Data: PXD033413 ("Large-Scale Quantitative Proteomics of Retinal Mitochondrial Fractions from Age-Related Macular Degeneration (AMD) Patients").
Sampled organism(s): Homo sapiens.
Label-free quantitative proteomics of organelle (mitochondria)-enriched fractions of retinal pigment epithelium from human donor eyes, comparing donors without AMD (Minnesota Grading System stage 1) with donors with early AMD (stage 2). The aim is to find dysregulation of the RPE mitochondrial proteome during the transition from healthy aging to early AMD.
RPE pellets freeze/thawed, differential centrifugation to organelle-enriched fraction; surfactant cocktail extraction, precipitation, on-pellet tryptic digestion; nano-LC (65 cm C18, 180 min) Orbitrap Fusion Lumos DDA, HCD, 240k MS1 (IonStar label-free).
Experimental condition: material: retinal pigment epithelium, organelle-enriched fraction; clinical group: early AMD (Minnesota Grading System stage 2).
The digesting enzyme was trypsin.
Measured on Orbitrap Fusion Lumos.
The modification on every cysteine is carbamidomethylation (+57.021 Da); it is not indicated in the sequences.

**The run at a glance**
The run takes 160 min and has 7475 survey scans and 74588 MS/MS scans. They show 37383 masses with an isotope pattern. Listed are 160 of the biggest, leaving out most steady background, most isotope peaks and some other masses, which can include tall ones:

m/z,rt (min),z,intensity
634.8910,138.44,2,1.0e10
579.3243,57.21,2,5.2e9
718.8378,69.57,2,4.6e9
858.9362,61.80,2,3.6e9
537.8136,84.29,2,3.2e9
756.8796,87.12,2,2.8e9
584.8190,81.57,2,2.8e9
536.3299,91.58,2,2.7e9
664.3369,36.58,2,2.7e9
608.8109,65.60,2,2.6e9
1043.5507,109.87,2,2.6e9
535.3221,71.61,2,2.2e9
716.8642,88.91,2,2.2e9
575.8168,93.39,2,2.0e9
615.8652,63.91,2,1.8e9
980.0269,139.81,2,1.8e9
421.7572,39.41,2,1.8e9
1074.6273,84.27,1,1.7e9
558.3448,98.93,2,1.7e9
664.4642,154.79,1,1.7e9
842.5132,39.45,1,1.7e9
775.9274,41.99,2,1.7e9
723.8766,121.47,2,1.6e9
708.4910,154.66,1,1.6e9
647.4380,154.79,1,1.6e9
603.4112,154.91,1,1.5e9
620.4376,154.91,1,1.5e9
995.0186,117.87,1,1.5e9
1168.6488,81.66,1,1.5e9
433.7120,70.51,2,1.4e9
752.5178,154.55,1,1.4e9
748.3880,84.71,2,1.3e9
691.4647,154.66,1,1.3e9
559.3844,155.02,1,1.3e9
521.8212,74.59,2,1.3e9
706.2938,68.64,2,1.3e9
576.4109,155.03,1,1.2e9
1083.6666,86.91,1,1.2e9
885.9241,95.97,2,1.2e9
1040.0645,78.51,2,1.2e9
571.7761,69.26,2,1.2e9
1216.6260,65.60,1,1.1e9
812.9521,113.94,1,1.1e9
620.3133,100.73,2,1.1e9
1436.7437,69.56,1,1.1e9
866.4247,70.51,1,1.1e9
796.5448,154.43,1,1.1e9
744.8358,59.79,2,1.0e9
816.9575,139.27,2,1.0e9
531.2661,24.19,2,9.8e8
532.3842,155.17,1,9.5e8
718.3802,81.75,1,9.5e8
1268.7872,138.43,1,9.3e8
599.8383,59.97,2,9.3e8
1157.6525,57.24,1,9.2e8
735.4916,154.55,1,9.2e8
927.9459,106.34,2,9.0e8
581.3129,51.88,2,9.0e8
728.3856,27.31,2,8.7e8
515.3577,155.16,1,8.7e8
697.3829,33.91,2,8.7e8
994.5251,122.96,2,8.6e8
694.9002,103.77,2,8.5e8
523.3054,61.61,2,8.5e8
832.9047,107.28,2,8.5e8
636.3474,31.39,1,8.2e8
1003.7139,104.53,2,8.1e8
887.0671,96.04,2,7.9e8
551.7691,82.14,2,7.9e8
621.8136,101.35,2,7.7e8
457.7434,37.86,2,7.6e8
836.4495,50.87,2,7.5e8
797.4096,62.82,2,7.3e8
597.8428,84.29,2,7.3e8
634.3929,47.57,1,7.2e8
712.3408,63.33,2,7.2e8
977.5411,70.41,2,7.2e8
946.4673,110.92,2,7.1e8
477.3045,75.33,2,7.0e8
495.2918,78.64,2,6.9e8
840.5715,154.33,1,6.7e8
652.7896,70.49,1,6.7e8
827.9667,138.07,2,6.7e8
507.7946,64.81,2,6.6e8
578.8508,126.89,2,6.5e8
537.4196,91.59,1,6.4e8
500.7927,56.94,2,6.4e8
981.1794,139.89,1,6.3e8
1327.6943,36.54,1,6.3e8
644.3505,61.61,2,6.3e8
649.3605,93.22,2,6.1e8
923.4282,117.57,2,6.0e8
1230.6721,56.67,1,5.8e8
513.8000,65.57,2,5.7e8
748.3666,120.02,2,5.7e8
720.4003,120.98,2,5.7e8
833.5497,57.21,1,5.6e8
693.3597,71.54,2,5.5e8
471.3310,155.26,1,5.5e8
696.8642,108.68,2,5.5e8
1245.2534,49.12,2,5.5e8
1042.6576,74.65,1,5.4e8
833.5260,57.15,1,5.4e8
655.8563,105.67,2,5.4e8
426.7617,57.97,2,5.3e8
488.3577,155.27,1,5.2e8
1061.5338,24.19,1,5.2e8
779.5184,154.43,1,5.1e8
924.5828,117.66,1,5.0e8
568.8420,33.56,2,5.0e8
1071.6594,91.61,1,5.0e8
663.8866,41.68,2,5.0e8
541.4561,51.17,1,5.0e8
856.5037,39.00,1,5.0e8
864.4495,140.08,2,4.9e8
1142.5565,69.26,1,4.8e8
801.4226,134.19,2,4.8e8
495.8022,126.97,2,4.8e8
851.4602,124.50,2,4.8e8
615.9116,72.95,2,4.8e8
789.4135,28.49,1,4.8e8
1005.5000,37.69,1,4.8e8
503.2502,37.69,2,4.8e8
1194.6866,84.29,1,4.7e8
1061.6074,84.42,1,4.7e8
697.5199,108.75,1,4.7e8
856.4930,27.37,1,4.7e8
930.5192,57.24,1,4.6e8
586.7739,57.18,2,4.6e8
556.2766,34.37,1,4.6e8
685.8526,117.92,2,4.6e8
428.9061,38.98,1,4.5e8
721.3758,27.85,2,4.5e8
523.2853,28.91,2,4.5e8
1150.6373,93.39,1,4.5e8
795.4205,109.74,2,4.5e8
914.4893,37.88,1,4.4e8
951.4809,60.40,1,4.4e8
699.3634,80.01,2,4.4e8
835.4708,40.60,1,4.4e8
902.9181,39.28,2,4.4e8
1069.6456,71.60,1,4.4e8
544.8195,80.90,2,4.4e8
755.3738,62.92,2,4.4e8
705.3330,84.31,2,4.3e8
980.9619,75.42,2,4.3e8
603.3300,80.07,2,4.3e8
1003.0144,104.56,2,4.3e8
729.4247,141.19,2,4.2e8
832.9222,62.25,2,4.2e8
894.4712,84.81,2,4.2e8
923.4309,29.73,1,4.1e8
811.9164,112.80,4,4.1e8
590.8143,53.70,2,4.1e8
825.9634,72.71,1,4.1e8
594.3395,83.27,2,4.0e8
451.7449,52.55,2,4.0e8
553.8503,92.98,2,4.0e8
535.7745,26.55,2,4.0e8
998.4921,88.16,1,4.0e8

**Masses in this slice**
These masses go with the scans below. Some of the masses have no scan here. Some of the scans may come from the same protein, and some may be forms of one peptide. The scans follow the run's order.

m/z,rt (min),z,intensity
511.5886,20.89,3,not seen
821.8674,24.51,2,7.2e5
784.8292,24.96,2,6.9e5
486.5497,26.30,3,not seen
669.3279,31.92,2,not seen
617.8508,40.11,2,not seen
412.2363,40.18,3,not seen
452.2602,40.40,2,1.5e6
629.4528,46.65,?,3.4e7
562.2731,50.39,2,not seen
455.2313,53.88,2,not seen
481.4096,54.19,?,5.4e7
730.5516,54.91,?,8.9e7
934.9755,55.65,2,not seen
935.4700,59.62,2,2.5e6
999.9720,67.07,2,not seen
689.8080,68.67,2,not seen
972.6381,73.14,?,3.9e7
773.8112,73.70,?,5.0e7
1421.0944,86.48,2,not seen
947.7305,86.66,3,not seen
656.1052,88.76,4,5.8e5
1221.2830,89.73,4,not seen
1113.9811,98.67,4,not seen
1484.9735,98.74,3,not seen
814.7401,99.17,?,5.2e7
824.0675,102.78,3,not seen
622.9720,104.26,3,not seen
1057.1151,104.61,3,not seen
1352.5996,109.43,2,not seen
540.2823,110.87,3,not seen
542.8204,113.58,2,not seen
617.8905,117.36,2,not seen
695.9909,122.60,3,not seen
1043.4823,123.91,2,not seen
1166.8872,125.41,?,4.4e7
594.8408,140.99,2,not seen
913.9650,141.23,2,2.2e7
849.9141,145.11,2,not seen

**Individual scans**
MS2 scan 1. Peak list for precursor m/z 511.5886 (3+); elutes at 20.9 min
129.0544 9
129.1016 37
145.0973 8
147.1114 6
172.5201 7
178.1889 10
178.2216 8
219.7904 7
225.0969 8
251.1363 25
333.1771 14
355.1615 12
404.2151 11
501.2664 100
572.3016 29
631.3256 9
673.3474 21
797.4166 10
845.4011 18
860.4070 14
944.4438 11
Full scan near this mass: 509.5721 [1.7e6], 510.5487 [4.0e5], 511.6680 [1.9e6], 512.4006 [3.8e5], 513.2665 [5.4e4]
Assignment: LKGSGASSGDTAPAADK
Assignment confidence: probable, 90%
Assignments: y1-H2O 129.1016; y1 147.1114; y5²⁺ 251.1363; y3 333.1771; int. PAAD 355.1615; y4 404.2151; y5 501.2664; y6 572.3016; y7 673.3474; y9 845.4011; b10 860.4070; b11-NH3 944.4438

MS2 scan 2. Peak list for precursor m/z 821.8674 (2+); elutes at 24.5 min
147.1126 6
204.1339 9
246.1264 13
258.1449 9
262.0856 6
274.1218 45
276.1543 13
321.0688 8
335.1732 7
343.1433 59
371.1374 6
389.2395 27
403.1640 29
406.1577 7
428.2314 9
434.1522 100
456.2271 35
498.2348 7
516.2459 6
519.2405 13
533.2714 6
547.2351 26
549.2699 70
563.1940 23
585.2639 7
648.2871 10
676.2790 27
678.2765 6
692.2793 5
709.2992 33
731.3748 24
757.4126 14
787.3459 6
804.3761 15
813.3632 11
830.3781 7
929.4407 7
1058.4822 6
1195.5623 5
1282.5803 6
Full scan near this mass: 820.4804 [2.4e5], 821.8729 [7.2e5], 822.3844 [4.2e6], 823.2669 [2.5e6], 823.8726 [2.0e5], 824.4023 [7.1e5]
Assignment: CTVSHEVADCSHLK
Assignment confidence: secure, 99%
Assignments: y1 147.1126; b2 262.0856; b3-H2O 343.1433; y8-H2O²⁺ 456.2271; b12²⁺ 692.2793; b7 813.3632; y7 830.3781; y8 929.4407; y9 1058.4822; y10 1195.5623; y11 1282.5803

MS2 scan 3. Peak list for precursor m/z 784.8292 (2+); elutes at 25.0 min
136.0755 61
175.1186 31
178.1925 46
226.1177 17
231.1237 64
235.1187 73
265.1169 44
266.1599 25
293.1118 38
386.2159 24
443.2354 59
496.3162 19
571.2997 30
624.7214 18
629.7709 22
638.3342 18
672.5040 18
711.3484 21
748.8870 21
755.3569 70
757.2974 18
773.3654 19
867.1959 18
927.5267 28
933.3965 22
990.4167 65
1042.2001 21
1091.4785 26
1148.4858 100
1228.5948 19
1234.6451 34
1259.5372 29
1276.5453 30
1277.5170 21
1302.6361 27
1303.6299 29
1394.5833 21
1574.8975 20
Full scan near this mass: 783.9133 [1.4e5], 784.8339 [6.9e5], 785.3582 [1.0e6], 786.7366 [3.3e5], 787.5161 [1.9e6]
Assignment: YEQGTGCW(+15.99)QGPNR
Assignment confidence: probable, 90%
Assignments: imm Y 136.0755; y1 175.1186; a2 265.1169; b2 293.1118; y3 386.2159; y4 443.2354; y5 571.2997; y11-H2O²⁺ 629.7709; y6 773.3654; y7 933.3965; y8 990.4167; y10 1148.4858; y11 1276.5453

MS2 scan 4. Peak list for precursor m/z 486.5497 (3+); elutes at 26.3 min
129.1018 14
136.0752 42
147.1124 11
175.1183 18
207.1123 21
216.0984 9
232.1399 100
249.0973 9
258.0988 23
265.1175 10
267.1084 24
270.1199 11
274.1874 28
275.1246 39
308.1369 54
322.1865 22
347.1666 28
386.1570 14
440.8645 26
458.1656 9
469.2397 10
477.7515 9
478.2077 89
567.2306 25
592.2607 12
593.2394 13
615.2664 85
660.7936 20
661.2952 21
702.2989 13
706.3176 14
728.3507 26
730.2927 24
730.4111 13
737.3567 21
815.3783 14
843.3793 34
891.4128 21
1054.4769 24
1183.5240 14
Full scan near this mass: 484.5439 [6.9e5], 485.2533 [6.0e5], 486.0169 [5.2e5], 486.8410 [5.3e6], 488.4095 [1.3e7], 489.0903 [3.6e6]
Assignment: HHEYYLHMDGR
Assignment confidence: secure, 99%
Assignments: imm Y 136.0752; y1 175.1183; y2 232.1399; int. HE-H2O 249.0973; int. HE 267.1084; b2 275.1246; y5²⁺ 308.1369; y3 347.1666; b3-H2O 386.1570; y10³⁺ 440.8645; y4 478.2077; b4 567.2306; y9²⁺ 592.2607; int. HEYY 593.2394; y5 615.2664; y10²⁺ 660.7936; y10²⁺ M+1 661.2952; a5 702.2989; y6 728.3507; b5 730.2927; a6 815.3783; b6 843.3793; y7 891.4128; y8 1054.4769; y9 1183.5240

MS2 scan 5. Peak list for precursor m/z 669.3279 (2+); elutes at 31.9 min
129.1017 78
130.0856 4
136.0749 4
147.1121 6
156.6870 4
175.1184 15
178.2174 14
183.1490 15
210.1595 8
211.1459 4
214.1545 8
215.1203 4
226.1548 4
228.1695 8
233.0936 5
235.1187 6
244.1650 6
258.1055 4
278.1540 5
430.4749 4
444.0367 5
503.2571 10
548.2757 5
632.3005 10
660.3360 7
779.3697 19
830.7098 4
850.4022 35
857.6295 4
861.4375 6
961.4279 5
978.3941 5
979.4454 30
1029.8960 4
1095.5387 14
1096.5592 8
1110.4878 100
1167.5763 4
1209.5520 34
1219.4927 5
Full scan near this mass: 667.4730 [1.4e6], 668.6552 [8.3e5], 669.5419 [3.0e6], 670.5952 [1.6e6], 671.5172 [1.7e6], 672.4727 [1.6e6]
Assignment: KVMEAFEQAER
Assignment confidence: secure, 99%
Assignments: y1 175.1184; b2-H2O 210.1595; b2-NH3 211.1459; b2 228.1695; int. EQ 258.1055; y4 503.2571; y5 632.3005; y6 779.3697; y7 850.4022; y8-H2O 961.4279; y8 979.4454; y9 1110.4878; y10 1209.5520

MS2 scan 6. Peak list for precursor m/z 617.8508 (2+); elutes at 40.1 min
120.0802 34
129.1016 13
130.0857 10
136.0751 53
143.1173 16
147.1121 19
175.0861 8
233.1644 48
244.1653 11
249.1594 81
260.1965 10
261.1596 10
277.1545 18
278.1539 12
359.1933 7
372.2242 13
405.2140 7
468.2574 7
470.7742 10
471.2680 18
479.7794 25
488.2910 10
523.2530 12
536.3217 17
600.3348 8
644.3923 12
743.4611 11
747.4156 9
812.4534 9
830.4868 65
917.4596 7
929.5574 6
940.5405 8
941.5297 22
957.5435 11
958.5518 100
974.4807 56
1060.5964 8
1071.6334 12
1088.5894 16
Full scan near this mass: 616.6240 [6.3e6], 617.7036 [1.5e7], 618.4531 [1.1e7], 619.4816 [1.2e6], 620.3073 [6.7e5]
Assignment: YLQSVRPLMK
Assignment confidence: secure, 99%
Assignments: y1-H2O 129.1016; y1-NH3 130.0857; imm Y 136.0751; y1 147.1121; a2 249.1594; b2 277.1545; y2 278.1539; b3 405.2140; y4-NH3 471.2680; y8²⁺ 479.7794; y4 488.2910; y9²⁺ 536.3217; y5 644.3923; y6 743.4611; b6 747.4156; y7 830.4868; y8-NH3 941.5297; y8 958.5518; a9 1060.5964; y9 1071.6334; b9 1088.5894

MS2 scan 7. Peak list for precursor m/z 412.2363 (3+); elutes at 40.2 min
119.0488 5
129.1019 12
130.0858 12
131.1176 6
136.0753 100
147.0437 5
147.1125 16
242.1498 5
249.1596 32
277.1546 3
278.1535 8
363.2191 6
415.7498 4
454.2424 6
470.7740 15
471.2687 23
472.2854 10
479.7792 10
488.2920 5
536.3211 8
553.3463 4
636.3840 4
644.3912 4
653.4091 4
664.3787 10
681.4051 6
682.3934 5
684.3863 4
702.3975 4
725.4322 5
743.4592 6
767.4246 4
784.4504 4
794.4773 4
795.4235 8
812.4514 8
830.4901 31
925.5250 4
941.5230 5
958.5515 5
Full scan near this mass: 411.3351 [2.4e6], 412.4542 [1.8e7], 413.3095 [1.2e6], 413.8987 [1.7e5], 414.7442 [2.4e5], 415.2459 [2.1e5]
The same neutral mass as scan 6, in a different charge state and at about the same time. Recurring here: that scan's y2, y4, y5, y6, y7, y8, y8²⁺ and y9²⁺.
Assignment: YLQSVRPLMK
Assignment confidence: secure, 99%
Assignments: y1-H2O 129.1019; y1-NH3 130.0858; imm Y 136.0753; y1 147.1125; int. LQ 242.1498; a2 249.1596; b2 277.1546; y2 278.1535; y7²⁺ 415.7498; y4-NH3 471.2687; y8²⁺ 479.7792; y4 488.2920; y9²⁺ 536.3211; y5 644.3912; y6 743.4592; y7 830.4901; y8-NH3 941.5230; y8 958.5515

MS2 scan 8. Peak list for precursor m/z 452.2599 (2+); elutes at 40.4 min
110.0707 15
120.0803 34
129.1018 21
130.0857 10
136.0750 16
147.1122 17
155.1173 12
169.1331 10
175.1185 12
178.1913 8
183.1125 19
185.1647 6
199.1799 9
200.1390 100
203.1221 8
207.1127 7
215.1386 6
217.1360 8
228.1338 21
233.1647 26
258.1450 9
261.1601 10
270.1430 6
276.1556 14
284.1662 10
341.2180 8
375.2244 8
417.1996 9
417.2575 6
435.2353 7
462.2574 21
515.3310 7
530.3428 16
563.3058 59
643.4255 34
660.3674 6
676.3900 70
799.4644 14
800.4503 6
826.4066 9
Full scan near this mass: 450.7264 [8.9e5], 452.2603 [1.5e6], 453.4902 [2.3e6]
Assignment: NLITSVEK
Assignment confidence: secure, 99%
Assignments: y1-H2O 129.1018; y1-NH3 130.0857; y1 147.1122; a2 200.1390; int. IT 215.1386; b2 228.1338; y2-H2O 258.1450; y2 276.1556; b3 341.2180; y3 375.2244; int. TSVE 417.1996; y4 462.2574; y5 563.3058; y6 676.3900

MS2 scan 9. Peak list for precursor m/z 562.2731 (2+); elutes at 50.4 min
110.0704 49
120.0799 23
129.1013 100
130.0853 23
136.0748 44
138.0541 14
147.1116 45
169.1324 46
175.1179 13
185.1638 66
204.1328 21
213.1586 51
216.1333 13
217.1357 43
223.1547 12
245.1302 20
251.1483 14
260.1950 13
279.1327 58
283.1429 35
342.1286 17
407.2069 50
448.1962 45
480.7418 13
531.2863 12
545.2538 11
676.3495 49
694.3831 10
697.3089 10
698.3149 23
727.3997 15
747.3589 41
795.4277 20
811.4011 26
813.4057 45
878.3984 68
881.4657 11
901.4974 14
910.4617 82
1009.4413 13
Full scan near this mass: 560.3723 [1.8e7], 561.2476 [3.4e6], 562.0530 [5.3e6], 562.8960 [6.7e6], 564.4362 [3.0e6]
Assignment: YFHIGETEK
Assignment confidence: secure, 99%
Assignments: imm H 110.0704; imm F 120.0799; y1-H2O 129.1013; y1-NH3 130.0853; imm Y 136.0748; y1 147.1116; a2 283.1429; y7²⁺ 407.2069; b3 448.1962; y8²⁺ 480.7418; y5-H2O 545.2538; y6 676.3495; y7 813.4057

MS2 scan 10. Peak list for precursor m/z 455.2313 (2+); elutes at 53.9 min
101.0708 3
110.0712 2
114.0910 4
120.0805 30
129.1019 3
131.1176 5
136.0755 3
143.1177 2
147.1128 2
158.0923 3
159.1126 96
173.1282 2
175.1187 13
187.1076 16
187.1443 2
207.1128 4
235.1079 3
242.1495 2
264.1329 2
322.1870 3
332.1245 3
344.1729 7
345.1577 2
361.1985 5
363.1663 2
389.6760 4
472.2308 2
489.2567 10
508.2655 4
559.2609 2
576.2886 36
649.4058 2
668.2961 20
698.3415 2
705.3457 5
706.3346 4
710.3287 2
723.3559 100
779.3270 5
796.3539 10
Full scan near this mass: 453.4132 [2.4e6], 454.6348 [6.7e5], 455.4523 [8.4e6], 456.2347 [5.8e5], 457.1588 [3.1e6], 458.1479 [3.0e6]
Assignment: SVFSQWR
Assignment confidence: secure, 99%
Assignments: imm Q 101.0708; imm F 120.0805; y1-NH3 158.0923; a2 159.1126; y1 175.1187; b2 187.1076; int. FS-CO 207.1128; int. FS 235.1079; y2-NH3 344.1729; int. FSQ-H2O 345.1577; y2 361.1985; int. FSQ 363.1663; y3-NH3 472.2308; y3 489.2567; y4-NH3 559.2609; y4 576.2886; y5-H2O 705.3457; y5-NH3 706.3346; y5 723.3559

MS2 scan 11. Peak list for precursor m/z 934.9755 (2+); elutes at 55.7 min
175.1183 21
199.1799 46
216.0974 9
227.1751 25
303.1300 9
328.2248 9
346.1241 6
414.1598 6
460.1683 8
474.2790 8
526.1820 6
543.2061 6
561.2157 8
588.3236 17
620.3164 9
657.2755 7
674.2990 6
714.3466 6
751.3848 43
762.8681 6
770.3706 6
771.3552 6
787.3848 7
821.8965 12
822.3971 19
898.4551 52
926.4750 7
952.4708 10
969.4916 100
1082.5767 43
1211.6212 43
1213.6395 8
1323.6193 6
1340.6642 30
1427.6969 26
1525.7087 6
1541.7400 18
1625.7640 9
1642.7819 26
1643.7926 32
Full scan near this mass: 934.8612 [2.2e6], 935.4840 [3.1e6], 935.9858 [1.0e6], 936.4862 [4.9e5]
Assignment: LITNSEEIAFYNGNKR
Assignment confidence: secure, 99%
Assignments: y1 175.1183; a2 199.1799; int. TN 216.0974; b2 227.1751; int. TNS 303.1300; b3 328.2248; int. SEE 346.1241; int. NSEE 460.1683; y4 474.2790; y5 588.3236; y12²⁺ 714.3466; y6 751.3848; b7 787.3848; y14²⁺ 821.8965; y14²⁺ M+1 822.3971; y7 898.4551; precursor-NH3²⁺ 926.4750; y8-NH3 952.4708; y8 969.4916; y9 1082.5767; y10 1211.6212; y11 1340.6642; y12 1427.6969; y13 1541.7400; y14-NH3 1625.7640; y14 1642.7819; y14 M+1 1643.7926

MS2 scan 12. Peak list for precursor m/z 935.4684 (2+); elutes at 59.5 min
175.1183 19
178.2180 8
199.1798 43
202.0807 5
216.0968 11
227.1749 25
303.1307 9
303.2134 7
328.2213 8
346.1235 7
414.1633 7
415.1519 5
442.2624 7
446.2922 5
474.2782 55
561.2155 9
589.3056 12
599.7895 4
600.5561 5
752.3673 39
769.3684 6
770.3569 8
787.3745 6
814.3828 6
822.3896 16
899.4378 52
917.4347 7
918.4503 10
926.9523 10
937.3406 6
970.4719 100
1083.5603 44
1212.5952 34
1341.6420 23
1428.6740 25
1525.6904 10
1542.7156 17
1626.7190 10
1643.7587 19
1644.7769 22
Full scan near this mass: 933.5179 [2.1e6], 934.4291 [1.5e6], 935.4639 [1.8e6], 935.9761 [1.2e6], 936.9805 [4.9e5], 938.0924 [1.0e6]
Relative to scan 11, this peptide measures about 0.99 Da heavier. The peaks in common include that scan's b2, b3, b7, y1 and y4. Moved by the same mass: scan 11's y5 to 589.3056, y6 to 752.3673, y7 to 899.4378, y8 to 970.4719, y9 to 1083.5603.
Assignment: LITNSEEIAFYN(+0.98)GNKR
Assignment confidence: secure, 99%
Assignments: y1 175.1183; a2 199.1798; int. NS 202.0807; int. TN 216.0968; b2 227.1749; int. TNS 303.1307; y2 303.2134; b3 328.2213; int. SEE 346.1235; b4 442.2624; y4 474.2782; y5 589.3056; y6 752.3673; b7-H2O 769.3684; b7-NH3 770.3569; b7 787.3745; y14²⁺ 822.3896; y7 899.4378; precursor-NH3²⁺ 926.9523; y8 970.4719; y9 1083.5603; y10 1212.5952; y11 1341.6420; y12 1428.6740; y13-NH3 1525.6904; y13 1542.7156; y14-NH3 1626.7190; y14 1643.7587

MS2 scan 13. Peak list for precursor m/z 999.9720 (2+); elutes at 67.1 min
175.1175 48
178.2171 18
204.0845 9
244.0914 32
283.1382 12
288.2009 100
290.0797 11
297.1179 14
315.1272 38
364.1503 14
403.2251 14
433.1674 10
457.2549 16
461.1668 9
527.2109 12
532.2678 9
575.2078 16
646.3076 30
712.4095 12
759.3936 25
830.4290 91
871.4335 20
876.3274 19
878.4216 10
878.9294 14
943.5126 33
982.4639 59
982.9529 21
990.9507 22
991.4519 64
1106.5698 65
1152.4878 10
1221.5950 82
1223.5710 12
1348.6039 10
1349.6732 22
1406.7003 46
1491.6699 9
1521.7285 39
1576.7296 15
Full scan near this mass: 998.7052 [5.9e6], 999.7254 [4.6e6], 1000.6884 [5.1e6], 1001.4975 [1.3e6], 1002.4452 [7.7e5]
Assignment: QDAYDGKDYIALNEDLR
Assignment confidence: secure, 99%
Assignments: y1 175.1175; b2 244.0914; y2 288.2009; b3-H2O 297.1179; b3 315.1272; y3 403.2251; b4-NH3 461.1668; y4 532.2678; b5-H2O 575.2078; y5 646.3076; y6 759.3936; y7 830.4290; b8-NH3 876.3274; y15²⁺ 878.4216; y15²⁺ M+1 878.9294; y8 943.5126; precursor-H2O²⁺ 990.9507; precursor-NH3²⁺ 991.4519; y9 1106.5698; b10-NH3 1152.4878; y10 1221.5950; y12 1406.7003; y13 1521.7285

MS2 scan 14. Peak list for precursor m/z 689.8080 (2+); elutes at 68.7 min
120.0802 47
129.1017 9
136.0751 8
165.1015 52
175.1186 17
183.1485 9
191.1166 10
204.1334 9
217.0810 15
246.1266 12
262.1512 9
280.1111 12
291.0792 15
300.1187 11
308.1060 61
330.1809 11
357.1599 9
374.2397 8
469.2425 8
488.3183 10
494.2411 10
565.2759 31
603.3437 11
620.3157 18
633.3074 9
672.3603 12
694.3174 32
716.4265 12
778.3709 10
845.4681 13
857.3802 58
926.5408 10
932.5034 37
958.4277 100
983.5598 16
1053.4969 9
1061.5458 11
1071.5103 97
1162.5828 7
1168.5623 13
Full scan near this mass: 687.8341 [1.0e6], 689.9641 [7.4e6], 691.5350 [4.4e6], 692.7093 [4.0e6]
Assignment: FCLTYEASMTR
Assignment confidence: secure, 99%
Assignments: imm F 120.0802; imm Y 136.0751; y1 175.1186; a2 280.1111; b2 308.1060; y4 494.2411; y5 565.2759; y6 694.3174; y7 857.3802; y8 958.4277; y9-H2O 1053.4969; y9 1071.5103
Probably co-isolated: TDTESELDLISR (2+, m/z 689.84): b2 217.0810; y2 262.1512; y4 488.3183; y5 603.3437; y6 716.4265; y7 845.4681; y8 932.5034; y9 1061.5458

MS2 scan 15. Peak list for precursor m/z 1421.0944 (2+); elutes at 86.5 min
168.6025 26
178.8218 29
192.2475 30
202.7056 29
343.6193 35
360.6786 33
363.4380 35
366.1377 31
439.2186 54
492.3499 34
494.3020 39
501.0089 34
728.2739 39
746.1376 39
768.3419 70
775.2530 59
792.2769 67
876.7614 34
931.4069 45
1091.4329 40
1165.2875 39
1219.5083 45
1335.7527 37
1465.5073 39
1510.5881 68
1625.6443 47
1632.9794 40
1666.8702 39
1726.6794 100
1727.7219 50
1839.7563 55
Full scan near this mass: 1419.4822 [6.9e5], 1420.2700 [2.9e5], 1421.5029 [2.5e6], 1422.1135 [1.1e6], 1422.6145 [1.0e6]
Assignment: SM(+15.99)DEANQPLLTDQYQCYAEEYEK
Assignment confidence: probable, 90%
Assignments: y3 439.2186; y6 768.3419; b7-NH3 775.2530; b7 792.2769; y7 931.4069; y8 1091.4329; y9 1219.5083; y11 1510.5881; y12 1625.6443; y13 1726.6794; y14 1839.7563

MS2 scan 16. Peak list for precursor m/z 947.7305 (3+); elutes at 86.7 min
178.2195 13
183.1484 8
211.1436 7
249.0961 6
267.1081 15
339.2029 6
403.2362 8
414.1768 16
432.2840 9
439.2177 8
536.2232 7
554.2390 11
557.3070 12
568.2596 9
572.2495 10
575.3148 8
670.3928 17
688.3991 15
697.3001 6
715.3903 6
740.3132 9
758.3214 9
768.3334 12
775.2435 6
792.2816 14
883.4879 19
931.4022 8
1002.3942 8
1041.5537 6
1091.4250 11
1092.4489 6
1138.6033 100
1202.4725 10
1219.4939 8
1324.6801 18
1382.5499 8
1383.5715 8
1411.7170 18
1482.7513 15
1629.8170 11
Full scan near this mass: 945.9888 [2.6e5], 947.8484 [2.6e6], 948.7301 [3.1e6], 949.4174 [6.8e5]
Same neutral mass as scan 15, at another charge and at about the same time. Shared peaks include that scan's b7, y3, y6, y7, y8 and y9.
Assignment: SM(+15.99)DEANQPLLTDQYQCYAEEYEK
Assignment confidence: probable, 90%
Assignments: y3 439.2177; y4 568.2596; y5 697.3001; y6 768.3334; b7-NH3 775.2435; b7 792.2816; y7 931.4022; y8 1091.4250; y9-NH3 1202.4725; y9 1219.4939; y10 1382.5499

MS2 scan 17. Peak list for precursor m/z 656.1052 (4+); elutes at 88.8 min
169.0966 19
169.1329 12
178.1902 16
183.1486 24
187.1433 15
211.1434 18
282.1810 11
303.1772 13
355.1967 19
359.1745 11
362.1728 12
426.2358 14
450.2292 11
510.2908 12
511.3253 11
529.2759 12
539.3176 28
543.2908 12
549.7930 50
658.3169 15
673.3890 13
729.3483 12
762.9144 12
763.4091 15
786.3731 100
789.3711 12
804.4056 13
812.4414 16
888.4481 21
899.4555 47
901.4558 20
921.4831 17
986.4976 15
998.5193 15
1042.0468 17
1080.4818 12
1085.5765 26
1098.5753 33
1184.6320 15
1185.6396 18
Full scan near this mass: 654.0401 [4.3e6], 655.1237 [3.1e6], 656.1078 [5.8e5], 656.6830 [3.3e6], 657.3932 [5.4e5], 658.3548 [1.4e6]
Assignment: APVSALPLAPN(+0.98)HLGGGAVVLGAESHASK
Assignment confidence: favoured, 70%
Alternatives: anything else - outside chance, 30%
Assignments: b2 169.0966; int. LP-CO 183.1486; int. LP 211.1434; int. ALP 282.1810; b4 355.1967; b5 426.2358; y9²⁺ 450.2292; a6 511.3253; y5 529.2759; b6 539.3176; y6 658.3169; y7 729.3483; b17²⁺ 762.9144; b17²⁺ M+1 763.4091; y8 786.3731; b18²⁺ 812.4414; y9 899.4555; y19²⁺ 901.4558; y10 998.5193; y22²⁺ 1042.0468; y23²⁺ 1098.5753; b26-H2O²⁺ 1185.6396

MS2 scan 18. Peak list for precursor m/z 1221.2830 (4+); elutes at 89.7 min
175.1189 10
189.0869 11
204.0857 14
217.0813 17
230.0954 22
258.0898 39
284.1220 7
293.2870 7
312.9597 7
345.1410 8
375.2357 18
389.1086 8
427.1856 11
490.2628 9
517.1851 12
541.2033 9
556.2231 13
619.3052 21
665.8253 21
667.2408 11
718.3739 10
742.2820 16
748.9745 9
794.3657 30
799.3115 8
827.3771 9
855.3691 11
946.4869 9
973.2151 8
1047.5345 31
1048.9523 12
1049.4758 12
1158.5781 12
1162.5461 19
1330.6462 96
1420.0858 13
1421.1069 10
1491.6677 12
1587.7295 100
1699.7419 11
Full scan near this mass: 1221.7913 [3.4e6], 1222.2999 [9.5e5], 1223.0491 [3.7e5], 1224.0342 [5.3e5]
Assignment: unidentified

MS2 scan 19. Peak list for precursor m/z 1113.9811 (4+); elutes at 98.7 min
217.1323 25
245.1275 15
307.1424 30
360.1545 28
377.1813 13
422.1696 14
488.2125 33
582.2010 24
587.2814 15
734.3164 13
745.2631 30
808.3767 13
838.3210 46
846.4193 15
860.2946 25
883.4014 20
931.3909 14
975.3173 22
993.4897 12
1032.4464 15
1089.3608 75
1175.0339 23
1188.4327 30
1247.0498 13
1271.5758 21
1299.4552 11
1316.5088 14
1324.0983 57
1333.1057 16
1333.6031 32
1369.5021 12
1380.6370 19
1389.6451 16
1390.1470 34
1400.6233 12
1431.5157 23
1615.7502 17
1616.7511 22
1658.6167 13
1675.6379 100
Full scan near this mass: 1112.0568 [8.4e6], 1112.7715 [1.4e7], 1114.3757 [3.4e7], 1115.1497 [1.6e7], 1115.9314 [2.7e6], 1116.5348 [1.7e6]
Assignment: GVSLTNHHFYDESKPFTCLDGSATIPFDQVNDDYCDCK
Assignment confidence: secure, 99%
Assignments: int. PF-CO 217.1323; int. PF 245.1275; y2 307.1424; int. PFD 360.1545; y3 422.1696; int. PFDQ 488.2125; y4 582.2010; int. PFDQV 587.2814; int. PFTCLD 734.3164; y5 745.2631; b14²⁺ 808.3767; y13²⁺ 838.3210; b8 846.4193; y6 860.2946; y7 975.3173; b9 993.4897; y8 1089.3608; b20²⁺ 1175.0339; y9 1188.4327; b22²⁺ 1247.0498; b11 1271.5758; y10-NH3 1299.4552; b24-H2O²⁺ 1324.0983; b24²⁺ 1333.1057; b24²⁺ M+1 1333.6031; b25-H2O²⁺ 1380.6370; b25²⁺ 1389.6451; b25²⁺ M+1 1390.1470; b12 1400.6233; y11 1431.5157; b14 1615.7502; b14 M+1 1616.7511; y13-NH3 1658.6167; y13 1675.6379

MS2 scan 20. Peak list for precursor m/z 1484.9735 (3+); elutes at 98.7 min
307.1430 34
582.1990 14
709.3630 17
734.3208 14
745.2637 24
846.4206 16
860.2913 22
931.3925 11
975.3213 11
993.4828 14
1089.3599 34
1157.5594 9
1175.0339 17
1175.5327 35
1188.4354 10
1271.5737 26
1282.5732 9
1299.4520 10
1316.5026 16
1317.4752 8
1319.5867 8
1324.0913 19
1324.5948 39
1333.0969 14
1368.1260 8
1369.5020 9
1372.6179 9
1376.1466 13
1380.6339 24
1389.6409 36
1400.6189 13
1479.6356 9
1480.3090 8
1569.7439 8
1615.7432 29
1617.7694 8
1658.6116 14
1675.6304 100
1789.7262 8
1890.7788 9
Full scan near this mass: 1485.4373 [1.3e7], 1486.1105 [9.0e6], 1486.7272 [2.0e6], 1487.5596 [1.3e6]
Same neutral mass as scan 19, at another charge and at about the same time. Shared peaks include scan 19's y2, y4, y5, y6, y7, y8, y9 and y13.
Assignment: GVSLTNHHFYDESKPFTCLDGSATIPFDQVNDDYCDCK
Assignment confidence: probable, 90%
Assignments: y2 307.1430; y4 582.1990; b7 709.3630; int. PFTCLD 734.3208; y5 745.2637; b8 846.4206; y6 860.2913; y7 975.3213; b9 993.4828; y8 1089.3599; b20²⁺ 1175.0339; b20²⁺ M+1 1175.5327; y9 1188.4354; b11 1271.5737; b23²⁺ 1282.5732; y10-NH3 1299.4520; y10 1316.5026; b24-H2O²⁺ 1324.0913; b24-NH3²⁺ 1324.5948; b24²⁺ 1333.0969; a12 1372.6179; b25-H2O²⁺ 1380.6339; b25²⁺ 1389.6409; b12 1400.6189; b14 1615.7432; y13-NH3 1658.6116; y13 1675.6304

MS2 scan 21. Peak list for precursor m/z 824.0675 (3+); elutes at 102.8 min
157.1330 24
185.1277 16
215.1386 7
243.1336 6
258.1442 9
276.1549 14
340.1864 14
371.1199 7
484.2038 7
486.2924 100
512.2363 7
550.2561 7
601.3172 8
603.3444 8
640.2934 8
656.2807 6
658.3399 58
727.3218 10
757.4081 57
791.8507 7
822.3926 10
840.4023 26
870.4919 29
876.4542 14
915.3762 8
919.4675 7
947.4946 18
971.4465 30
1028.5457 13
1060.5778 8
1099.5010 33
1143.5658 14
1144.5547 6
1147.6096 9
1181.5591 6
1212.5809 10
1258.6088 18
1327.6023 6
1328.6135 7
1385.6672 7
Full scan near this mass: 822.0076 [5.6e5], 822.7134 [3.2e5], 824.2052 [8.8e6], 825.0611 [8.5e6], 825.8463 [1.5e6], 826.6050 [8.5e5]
Assignment: ALASCHSLMQLDDGTLVGDPLEK
Assignment confidence: secure, 99%
Assignments: a2 157.1330; b2 185.1277; int. TL 215.1386; int. LE 243.1336; y2-H2O 258.1442; y2 276.1549; int. PLE 340.1864; y4 486.2924; b10²⁺ 550.2561; y5 601.3172; b6 640.2934; y6 658.3399; b7 727.3218; y7 757.4081; b15-H2O²⁺ 791.8507; b8-H2O 822.3926; b8 840.4023; y8 870.4919; b9 971.4465; y10 1028.5457; b10 1099.5010; b11 1212.5809; y12 1258.6088; b12 1327.6023; b12 M+1 1328.6135

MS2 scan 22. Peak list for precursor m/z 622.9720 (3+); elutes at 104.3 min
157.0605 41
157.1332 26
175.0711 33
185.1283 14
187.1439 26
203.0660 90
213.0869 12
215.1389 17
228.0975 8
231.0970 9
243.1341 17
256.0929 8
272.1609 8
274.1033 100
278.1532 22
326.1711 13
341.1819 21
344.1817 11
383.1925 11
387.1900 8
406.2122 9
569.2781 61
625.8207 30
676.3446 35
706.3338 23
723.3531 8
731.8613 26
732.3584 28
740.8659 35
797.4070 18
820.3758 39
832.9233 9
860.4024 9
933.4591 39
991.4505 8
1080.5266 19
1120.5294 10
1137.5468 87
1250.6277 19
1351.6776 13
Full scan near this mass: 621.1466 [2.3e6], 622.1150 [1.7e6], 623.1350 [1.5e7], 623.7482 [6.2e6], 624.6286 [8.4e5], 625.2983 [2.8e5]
Assignment: SDALETLGFLNHYQMK
Assignment confidence: secure, 99%
Assignments: int. AL-CO 157.1332; a2 175.0711; int. AL 185.1283; int. TL-CO 187.1439; b2 203.0660; int. ET-H2O 213.0869; int. TL 215.1389; int. ET 231.0970; int. LE 243.1341; b3-H2O 256.0929; int. TLG 272.1609; b3 274.1033; y2 278.1532; int. LET-H2O 326.1711; int. LET 344.1817; b4 387.1900; y3 406.2122; y4 569.2781; y10²⁺ 625.8207; y11²⁺ 676.3446; y5 706.3338; y12-H2O²⁺ 731.8613; y12-NH3²⁺ 732.3584; y12²⁺ 740.8659; y13²⁺ 797.4070; y6 820.3758; y14²⁺ 832.9233; y7 933.4591; y8 1080.5266; y9-NH3 1120.5294; y9 1137.5468; y10 1250.6277; y11 1351.6776

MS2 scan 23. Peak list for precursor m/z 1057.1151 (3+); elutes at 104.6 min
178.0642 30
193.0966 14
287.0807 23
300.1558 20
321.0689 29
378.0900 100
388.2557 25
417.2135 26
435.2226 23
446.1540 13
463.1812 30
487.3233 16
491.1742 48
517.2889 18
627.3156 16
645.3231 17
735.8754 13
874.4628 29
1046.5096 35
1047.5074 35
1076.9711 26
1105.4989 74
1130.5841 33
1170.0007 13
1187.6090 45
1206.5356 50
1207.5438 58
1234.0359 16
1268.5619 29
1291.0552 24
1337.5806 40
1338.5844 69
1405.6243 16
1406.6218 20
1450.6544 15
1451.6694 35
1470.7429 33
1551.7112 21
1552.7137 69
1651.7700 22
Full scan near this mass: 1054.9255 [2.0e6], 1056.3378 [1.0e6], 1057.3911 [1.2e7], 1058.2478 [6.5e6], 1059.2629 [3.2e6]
Assignment: CCGLVNGAADWGNNFQHYPELCACLDK
Assignment confidence: uncertain, 60%
Alternatives: anything else - uncertain, 40%
Assignments: b2 321.0689; b3 378.0900; a4 463.1812; b4 491.1742; y9 1105.4989; y10 1268.5619; y11 1405.6243; y11 M+1 1406.6218
Probably co-isolated: ELGYVTLMCGDGTNDVGALK (2+, m/z 1057.00): b3 300.1558; y4 388.2557; y5 487.3233; y9 874.4628; y11 1046.5096; y12 1206.5356; y13 1337.5806; y15 1551.7112

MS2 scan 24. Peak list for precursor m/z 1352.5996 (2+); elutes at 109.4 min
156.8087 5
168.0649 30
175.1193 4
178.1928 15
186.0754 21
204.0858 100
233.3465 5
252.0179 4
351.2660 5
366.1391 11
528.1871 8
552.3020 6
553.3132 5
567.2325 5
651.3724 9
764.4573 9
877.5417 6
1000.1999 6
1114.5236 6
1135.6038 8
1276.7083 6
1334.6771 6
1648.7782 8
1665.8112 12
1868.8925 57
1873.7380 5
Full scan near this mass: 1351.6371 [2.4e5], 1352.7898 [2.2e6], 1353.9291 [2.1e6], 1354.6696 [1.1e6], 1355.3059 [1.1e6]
Assignment: unassigned

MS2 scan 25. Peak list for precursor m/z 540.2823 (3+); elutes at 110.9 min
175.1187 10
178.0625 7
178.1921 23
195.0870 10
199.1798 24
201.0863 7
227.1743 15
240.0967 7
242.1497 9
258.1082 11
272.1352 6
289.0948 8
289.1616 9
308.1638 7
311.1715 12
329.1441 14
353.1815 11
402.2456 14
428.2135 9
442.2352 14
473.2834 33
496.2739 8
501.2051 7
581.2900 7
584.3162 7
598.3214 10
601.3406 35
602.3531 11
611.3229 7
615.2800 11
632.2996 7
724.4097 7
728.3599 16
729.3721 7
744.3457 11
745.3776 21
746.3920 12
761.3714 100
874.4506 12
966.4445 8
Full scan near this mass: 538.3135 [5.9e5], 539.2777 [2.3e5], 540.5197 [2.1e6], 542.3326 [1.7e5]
Assignment: LLEAGNFICQALNR
Assignment confidence: secure, 99%
Assignments: y1 175.1187; a2 199.1798; int. EA 201.0863; b2 227.1743; int. EAG-H2O 240.0967; int. EAG 258.1082; y2-NH3 272.1352; int. CQ 289.0948; y2 289.1616; y3 402.2456; y4 473.2834; b6-NH3 581.2900; y5-NH3 584.3162; b6 598.3214; y5 601.3406; b7-NH3 728.3599; y6-NH3 744.3457; y6 761.3714; y7 874.4506

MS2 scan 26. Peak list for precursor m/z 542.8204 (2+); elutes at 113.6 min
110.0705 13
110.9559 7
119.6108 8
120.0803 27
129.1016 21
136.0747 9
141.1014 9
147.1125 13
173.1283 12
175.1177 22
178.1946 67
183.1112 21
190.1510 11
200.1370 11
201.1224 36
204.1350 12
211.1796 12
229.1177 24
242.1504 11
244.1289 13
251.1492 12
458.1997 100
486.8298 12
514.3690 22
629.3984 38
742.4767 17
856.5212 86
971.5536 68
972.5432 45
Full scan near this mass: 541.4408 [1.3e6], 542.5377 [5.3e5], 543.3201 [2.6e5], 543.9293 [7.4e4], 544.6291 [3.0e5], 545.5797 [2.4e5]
Assignment: LDGGLDLLLR
Assignment confidence: secure, 99%
Assignments: y1 175.1177; a2 201.1224; b2 229.1177; y4 514.3690; y5 629.3984; y6 742.4767; y8 856.5212; y9 971.5536

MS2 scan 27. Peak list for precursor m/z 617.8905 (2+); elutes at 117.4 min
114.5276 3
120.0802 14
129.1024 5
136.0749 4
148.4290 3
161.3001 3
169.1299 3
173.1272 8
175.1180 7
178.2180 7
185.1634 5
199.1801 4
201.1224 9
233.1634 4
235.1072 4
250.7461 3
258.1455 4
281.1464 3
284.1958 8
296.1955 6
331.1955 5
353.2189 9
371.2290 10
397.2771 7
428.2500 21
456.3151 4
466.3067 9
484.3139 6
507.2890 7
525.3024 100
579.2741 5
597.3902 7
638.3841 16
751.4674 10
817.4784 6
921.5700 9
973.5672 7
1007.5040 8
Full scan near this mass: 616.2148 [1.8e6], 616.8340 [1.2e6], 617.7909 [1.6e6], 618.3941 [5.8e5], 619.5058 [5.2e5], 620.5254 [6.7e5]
Assignment: ASVIIIIRGHR
Assignment confidence: secure, 98%
Assignments: y1 175.1180; b3 258.1455; b4-H2O 353.2189; b4 371.2290; a5 456.3151; b5-H2O 466.3067; b5 484.3139; y4-H2O 507.2890; y4 525.3024; b6 597.3902; y5 638.3841; y6 751.4674

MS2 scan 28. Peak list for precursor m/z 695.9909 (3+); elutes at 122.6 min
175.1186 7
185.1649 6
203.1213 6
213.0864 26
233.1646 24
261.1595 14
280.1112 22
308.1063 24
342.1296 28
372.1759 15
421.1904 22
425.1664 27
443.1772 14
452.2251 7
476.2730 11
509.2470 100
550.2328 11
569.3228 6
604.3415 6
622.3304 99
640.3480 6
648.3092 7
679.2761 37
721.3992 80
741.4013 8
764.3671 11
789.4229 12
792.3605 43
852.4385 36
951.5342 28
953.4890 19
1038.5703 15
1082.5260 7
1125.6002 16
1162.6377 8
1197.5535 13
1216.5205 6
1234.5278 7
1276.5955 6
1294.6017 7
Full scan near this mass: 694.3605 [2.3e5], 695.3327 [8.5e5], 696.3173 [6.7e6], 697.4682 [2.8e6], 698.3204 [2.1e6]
Assignment: CFIEEIPDETMVIGNYR
Assignment confidence: secure, 99%
Assignments: y1 175.1186; int. PD 213.0864; a2 280.1112; b2 308.1063; int. PDE 342.1296; int. IEE 372.1759; b3 421.1904; int. PDET 443.1772; y3 452.2251; y4 509.2470; b4 550.2328; y5 622.3304; b5 679.2761; y6 721.3992; a6 764.3671; b6 792.3605; y7 852.4385; y8 953.4890; y9 1082.5260; y10 1197.5535; b10-H2O 1216.5205; b10 1234.5278; y11-H2O 1276.5955; y11 1294.6017
Probably co-isolated: LFETVEELSSPLTAHVTGR (3+, m/z 696.03): b2 261.1595; y6 640.3480; y7 741.4013; y9 951.5342; y10 1038.5703; y11 1125.6002

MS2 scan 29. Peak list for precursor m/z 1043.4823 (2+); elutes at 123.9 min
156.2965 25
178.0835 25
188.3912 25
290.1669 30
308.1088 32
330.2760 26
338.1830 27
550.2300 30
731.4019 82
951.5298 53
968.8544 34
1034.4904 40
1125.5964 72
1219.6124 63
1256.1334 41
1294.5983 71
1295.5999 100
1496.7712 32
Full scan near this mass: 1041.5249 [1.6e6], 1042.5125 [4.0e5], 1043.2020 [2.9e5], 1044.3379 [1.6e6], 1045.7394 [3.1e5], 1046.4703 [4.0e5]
The same neutral mass as scan 28, in a different charge state. The peaks in common include scan 28's b2, b4 and y11.
Assignment: CFIEEIPDETMVIGNYR
Assignment confidence: probable, 90%
Assignments: b2 308.1088; y2 338.1830; b4 550.2300; precursor-H2O²⁺ 1034.4904; y11 1294.5983; y11 M+1 1295.5999

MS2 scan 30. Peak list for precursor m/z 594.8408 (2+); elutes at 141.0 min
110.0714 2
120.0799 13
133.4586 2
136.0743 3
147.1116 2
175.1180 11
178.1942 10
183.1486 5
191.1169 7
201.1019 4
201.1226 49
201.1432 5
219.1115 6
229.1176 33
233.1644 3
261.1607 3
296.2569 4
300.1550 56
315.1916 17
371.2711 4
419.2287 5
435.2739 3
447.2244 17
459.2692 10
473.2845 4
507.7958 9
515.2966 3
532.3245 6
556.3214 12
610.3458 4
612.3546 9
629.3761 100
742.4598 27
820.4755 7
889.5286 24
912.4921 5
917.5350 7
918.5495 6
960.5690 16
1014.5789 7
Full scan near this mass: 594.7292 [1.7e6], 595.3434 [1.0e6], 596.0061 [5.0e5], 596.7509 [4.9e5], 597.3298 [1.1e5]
Assignment: no peptide assigned

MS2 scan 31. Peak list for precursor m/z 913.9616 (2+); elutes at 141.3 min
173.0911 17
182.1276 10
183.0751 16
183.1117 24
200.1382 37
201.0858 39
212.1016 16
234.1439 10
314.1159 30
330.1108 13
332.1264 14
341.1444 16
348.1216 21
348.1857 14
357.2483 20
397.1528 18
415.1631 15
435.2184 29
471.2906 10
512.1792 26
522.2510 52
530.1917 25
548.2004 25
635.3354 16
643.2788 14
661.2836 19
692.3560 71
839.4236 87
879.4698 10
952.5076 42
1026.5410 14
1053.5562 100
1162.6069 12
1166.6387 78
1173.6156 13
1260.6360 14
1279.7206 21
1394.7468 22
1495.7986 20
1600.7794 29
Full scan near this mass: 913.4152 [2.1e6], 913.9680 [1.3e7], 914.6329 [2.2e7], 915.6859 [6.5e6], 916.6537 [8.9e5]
Assignment: EAMTDIITLFGLSSNSK
Assignment confidence: secure, 99%
Assignments: a2 173.0911; b2-H2O 183.0751; b2 201.0858; y2 234.1439; b3-H2O 314.1159; int. MTD-H2O 330.1108; b3 332.1264; int. MTD 348.1216; y3 348.1857; b4-H2O 415.1631; y4 435.2184; y5 522.2510; b5-H2O 530.1917; b5 548.2004; y6 635.3354; b6-H2O 643.2788; b6 661.2836; y7 692.3560; y8 839.4236; y9 952.5076; y10 1053.5562; y11 1166.6387; y12 1279.7206; y13 1394.7468; y14 1495.7986
Probably co-isolated: QVPNESFFNFFNPLK (2+, m/z 914.46): y3 357.2483; y4 471.2906; y7 879.4698; y8 1026.5410; y10 1260.6360; y13 1600.7794

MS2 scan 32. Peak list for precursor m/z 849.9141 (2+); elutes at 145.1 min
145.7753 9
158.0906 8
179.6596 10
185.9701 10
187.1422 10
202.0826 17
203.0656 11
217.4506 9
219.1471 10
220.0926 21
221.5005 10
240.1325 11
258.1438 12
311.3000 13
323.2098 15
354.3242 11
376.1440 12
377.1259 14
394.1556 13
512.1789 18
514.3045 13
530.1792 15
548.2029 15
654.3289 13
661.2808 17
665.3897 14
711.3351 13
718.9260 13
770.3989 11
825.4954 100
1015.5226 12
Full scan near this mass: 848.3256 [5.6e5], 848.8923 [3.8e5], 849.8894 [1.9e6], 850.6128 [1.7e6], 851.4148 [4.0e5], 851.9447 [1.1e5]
Against scan 31, this peptide measures about 128.10 Da lighter. The peaks in common include that scan's b5 and b6. Moved by the same mass: scan 31's y3 to 220.0926 (y2 here), y5 to 394.1556 (y4 here), y8 to 711.3351 (y7 here).
Assignment: EAMTDIITLFGLSSNS
Assignment confidence: probable, 90%
Assignments: y2-H2O 202.0826; y2-NH3 203.0656; y2 220.0926; int. GLS-H2O 240.1325; int. GLS 258.1438; y4-H2O 376.1440; y4-NH3 377.1259; y4 394.1556; b5 548.2029; b6 661.2808; y7 711.3351

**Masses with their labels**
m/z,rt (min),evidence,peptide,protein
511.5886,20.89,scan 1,LKGSGASSGDTAPAADK,ALG9
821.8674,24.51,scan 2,CTVSHEVADCSHLK,TLR3
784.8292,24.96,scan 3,YEQGTGCW(+15.99)QGPNR,PRKCSH
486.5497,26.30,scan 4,HHEYYLHMDGR,ABCD3
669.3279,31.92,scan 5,KVMEAFEQAER,BCKDHA
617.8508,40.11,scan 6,YLQSVRPLMK,CPT1A
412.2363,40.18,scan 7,YLQSVRPLMK,CPT1A
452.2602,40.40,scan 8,NLITSVEK,TLR3
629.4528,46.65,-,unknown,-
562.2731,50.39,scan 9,YFHIGETEK,TMED9 (or a close relative)
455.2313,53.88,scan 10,SVFSQWR,TYRP1
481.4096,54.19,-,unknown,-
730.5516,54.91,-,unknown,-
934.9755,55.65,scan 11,LITNSEEIAFYNGNKR,ABCD3
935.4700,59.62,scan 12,LITNSEEIAFYN(+0.98)GNKR,ABCD3
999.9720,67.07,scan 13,QDAYDGKDYIALNEDLR,HLA-A
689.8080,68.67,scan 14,FCLTYEASMTR,CPT1A (or a close relative)
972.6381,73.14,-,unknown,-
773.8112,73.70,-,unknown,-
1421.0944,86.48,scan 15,SM(+15.99)DEANQPLLTDQYQCYAEEYEK,TYRP1
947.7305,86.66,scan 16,SM(+15.99)DEANQPLLTDQYQCYAEEYEK,TYRP1
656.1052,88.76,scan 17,APVSALPLAPN(+0.98)HLGGGAVVLGAESHASK (uncertain),"STX5, if the peptide is right"
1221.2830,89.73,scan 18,unknown,-
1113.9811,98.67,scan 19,GVSLTNHHFYDESKPFTCLDGSATIPFDQVNDDYCDCK,PRKCSH
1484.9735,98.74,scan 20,GVSLTNHHFYDESKPFTCLDGSATIPFDQVNDDYCDCK,PRKCSH
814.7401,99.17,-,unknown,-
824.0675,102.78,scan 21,ALASCHSLMQLDDGTLVGDPLEK,ATP13A1
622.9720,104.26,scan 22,SDALETLGFLNHYQMK,HNRNPL
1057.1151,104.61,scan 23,CCGLVNGAADWGNNFQHYPELCACLDK (uncertain),"TSPAN8, if the peptide is right"
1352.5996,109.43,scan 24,unknown,-
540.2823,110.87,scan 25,LLEAGNFICQALNR,HMGCL
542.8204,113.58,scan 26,LDGGLDLLLR,SARM1
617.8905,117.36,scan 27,ASVIIIIRGHR,UBR3
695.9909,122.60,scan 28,CFIEEIPDETMVIGNYR,TMED9 (or a close relative)
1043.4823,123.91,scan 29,CFIEEIPDETMVIGNYR,TMED9 (or a close relative)
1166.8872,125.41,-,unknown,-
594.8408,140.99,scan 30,unknown,-
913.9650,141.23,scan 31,EAMTDIITLFGLSSNSK,CPT1A
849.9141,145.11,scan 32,EAMTDIITLFGLSSNS,CPT1A

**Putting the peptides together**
- Scans 2 and 8: 2 peptides of Toll-like receptor 3 (TLR3, O15455). These scans cover residues 28-41 and 620-627 of its 904 residues.
- Scans 3, 19 and 20: 2 peptides of Glucosidase 2 subunit beta (PRKCSH, P14314). These scans cover residues 22-59 and 465-477 of its 528 residues.
- Scans 4, 11 and 12: 2 peptides of ATP-binding cassette sub-family D member 3 (ABCD3, P28288). These scans cover residues 272-287 and 632-642 of its 659 residues.
- Scans 6, 7, 14, 31 and 32: 4 peptides of Carnitine O-palmitoyltransferase 1, liver isoform (CPT1A, P50416). These scans cover residues 186-195, 585-595 and 756-772 of its 773 residues. 1 of the peptides could also come from a close relative.
- Scans 9, 28 and 29: 2 peptides of Transmembrane emp24 domain-containing protein 9 (TMED9, Q9BVK6). These scans cover residues 39-47 and 49-65 of its 235 residues. Each could also come from a close relative.
- Scans 10, 15 and 16: 2 peptides of 5,6-dihydroxyindole-2-carboxylic acid oxidase (TYRP1, P17643). These scans cover residues 281-287 and 506-528 of its 537 residues.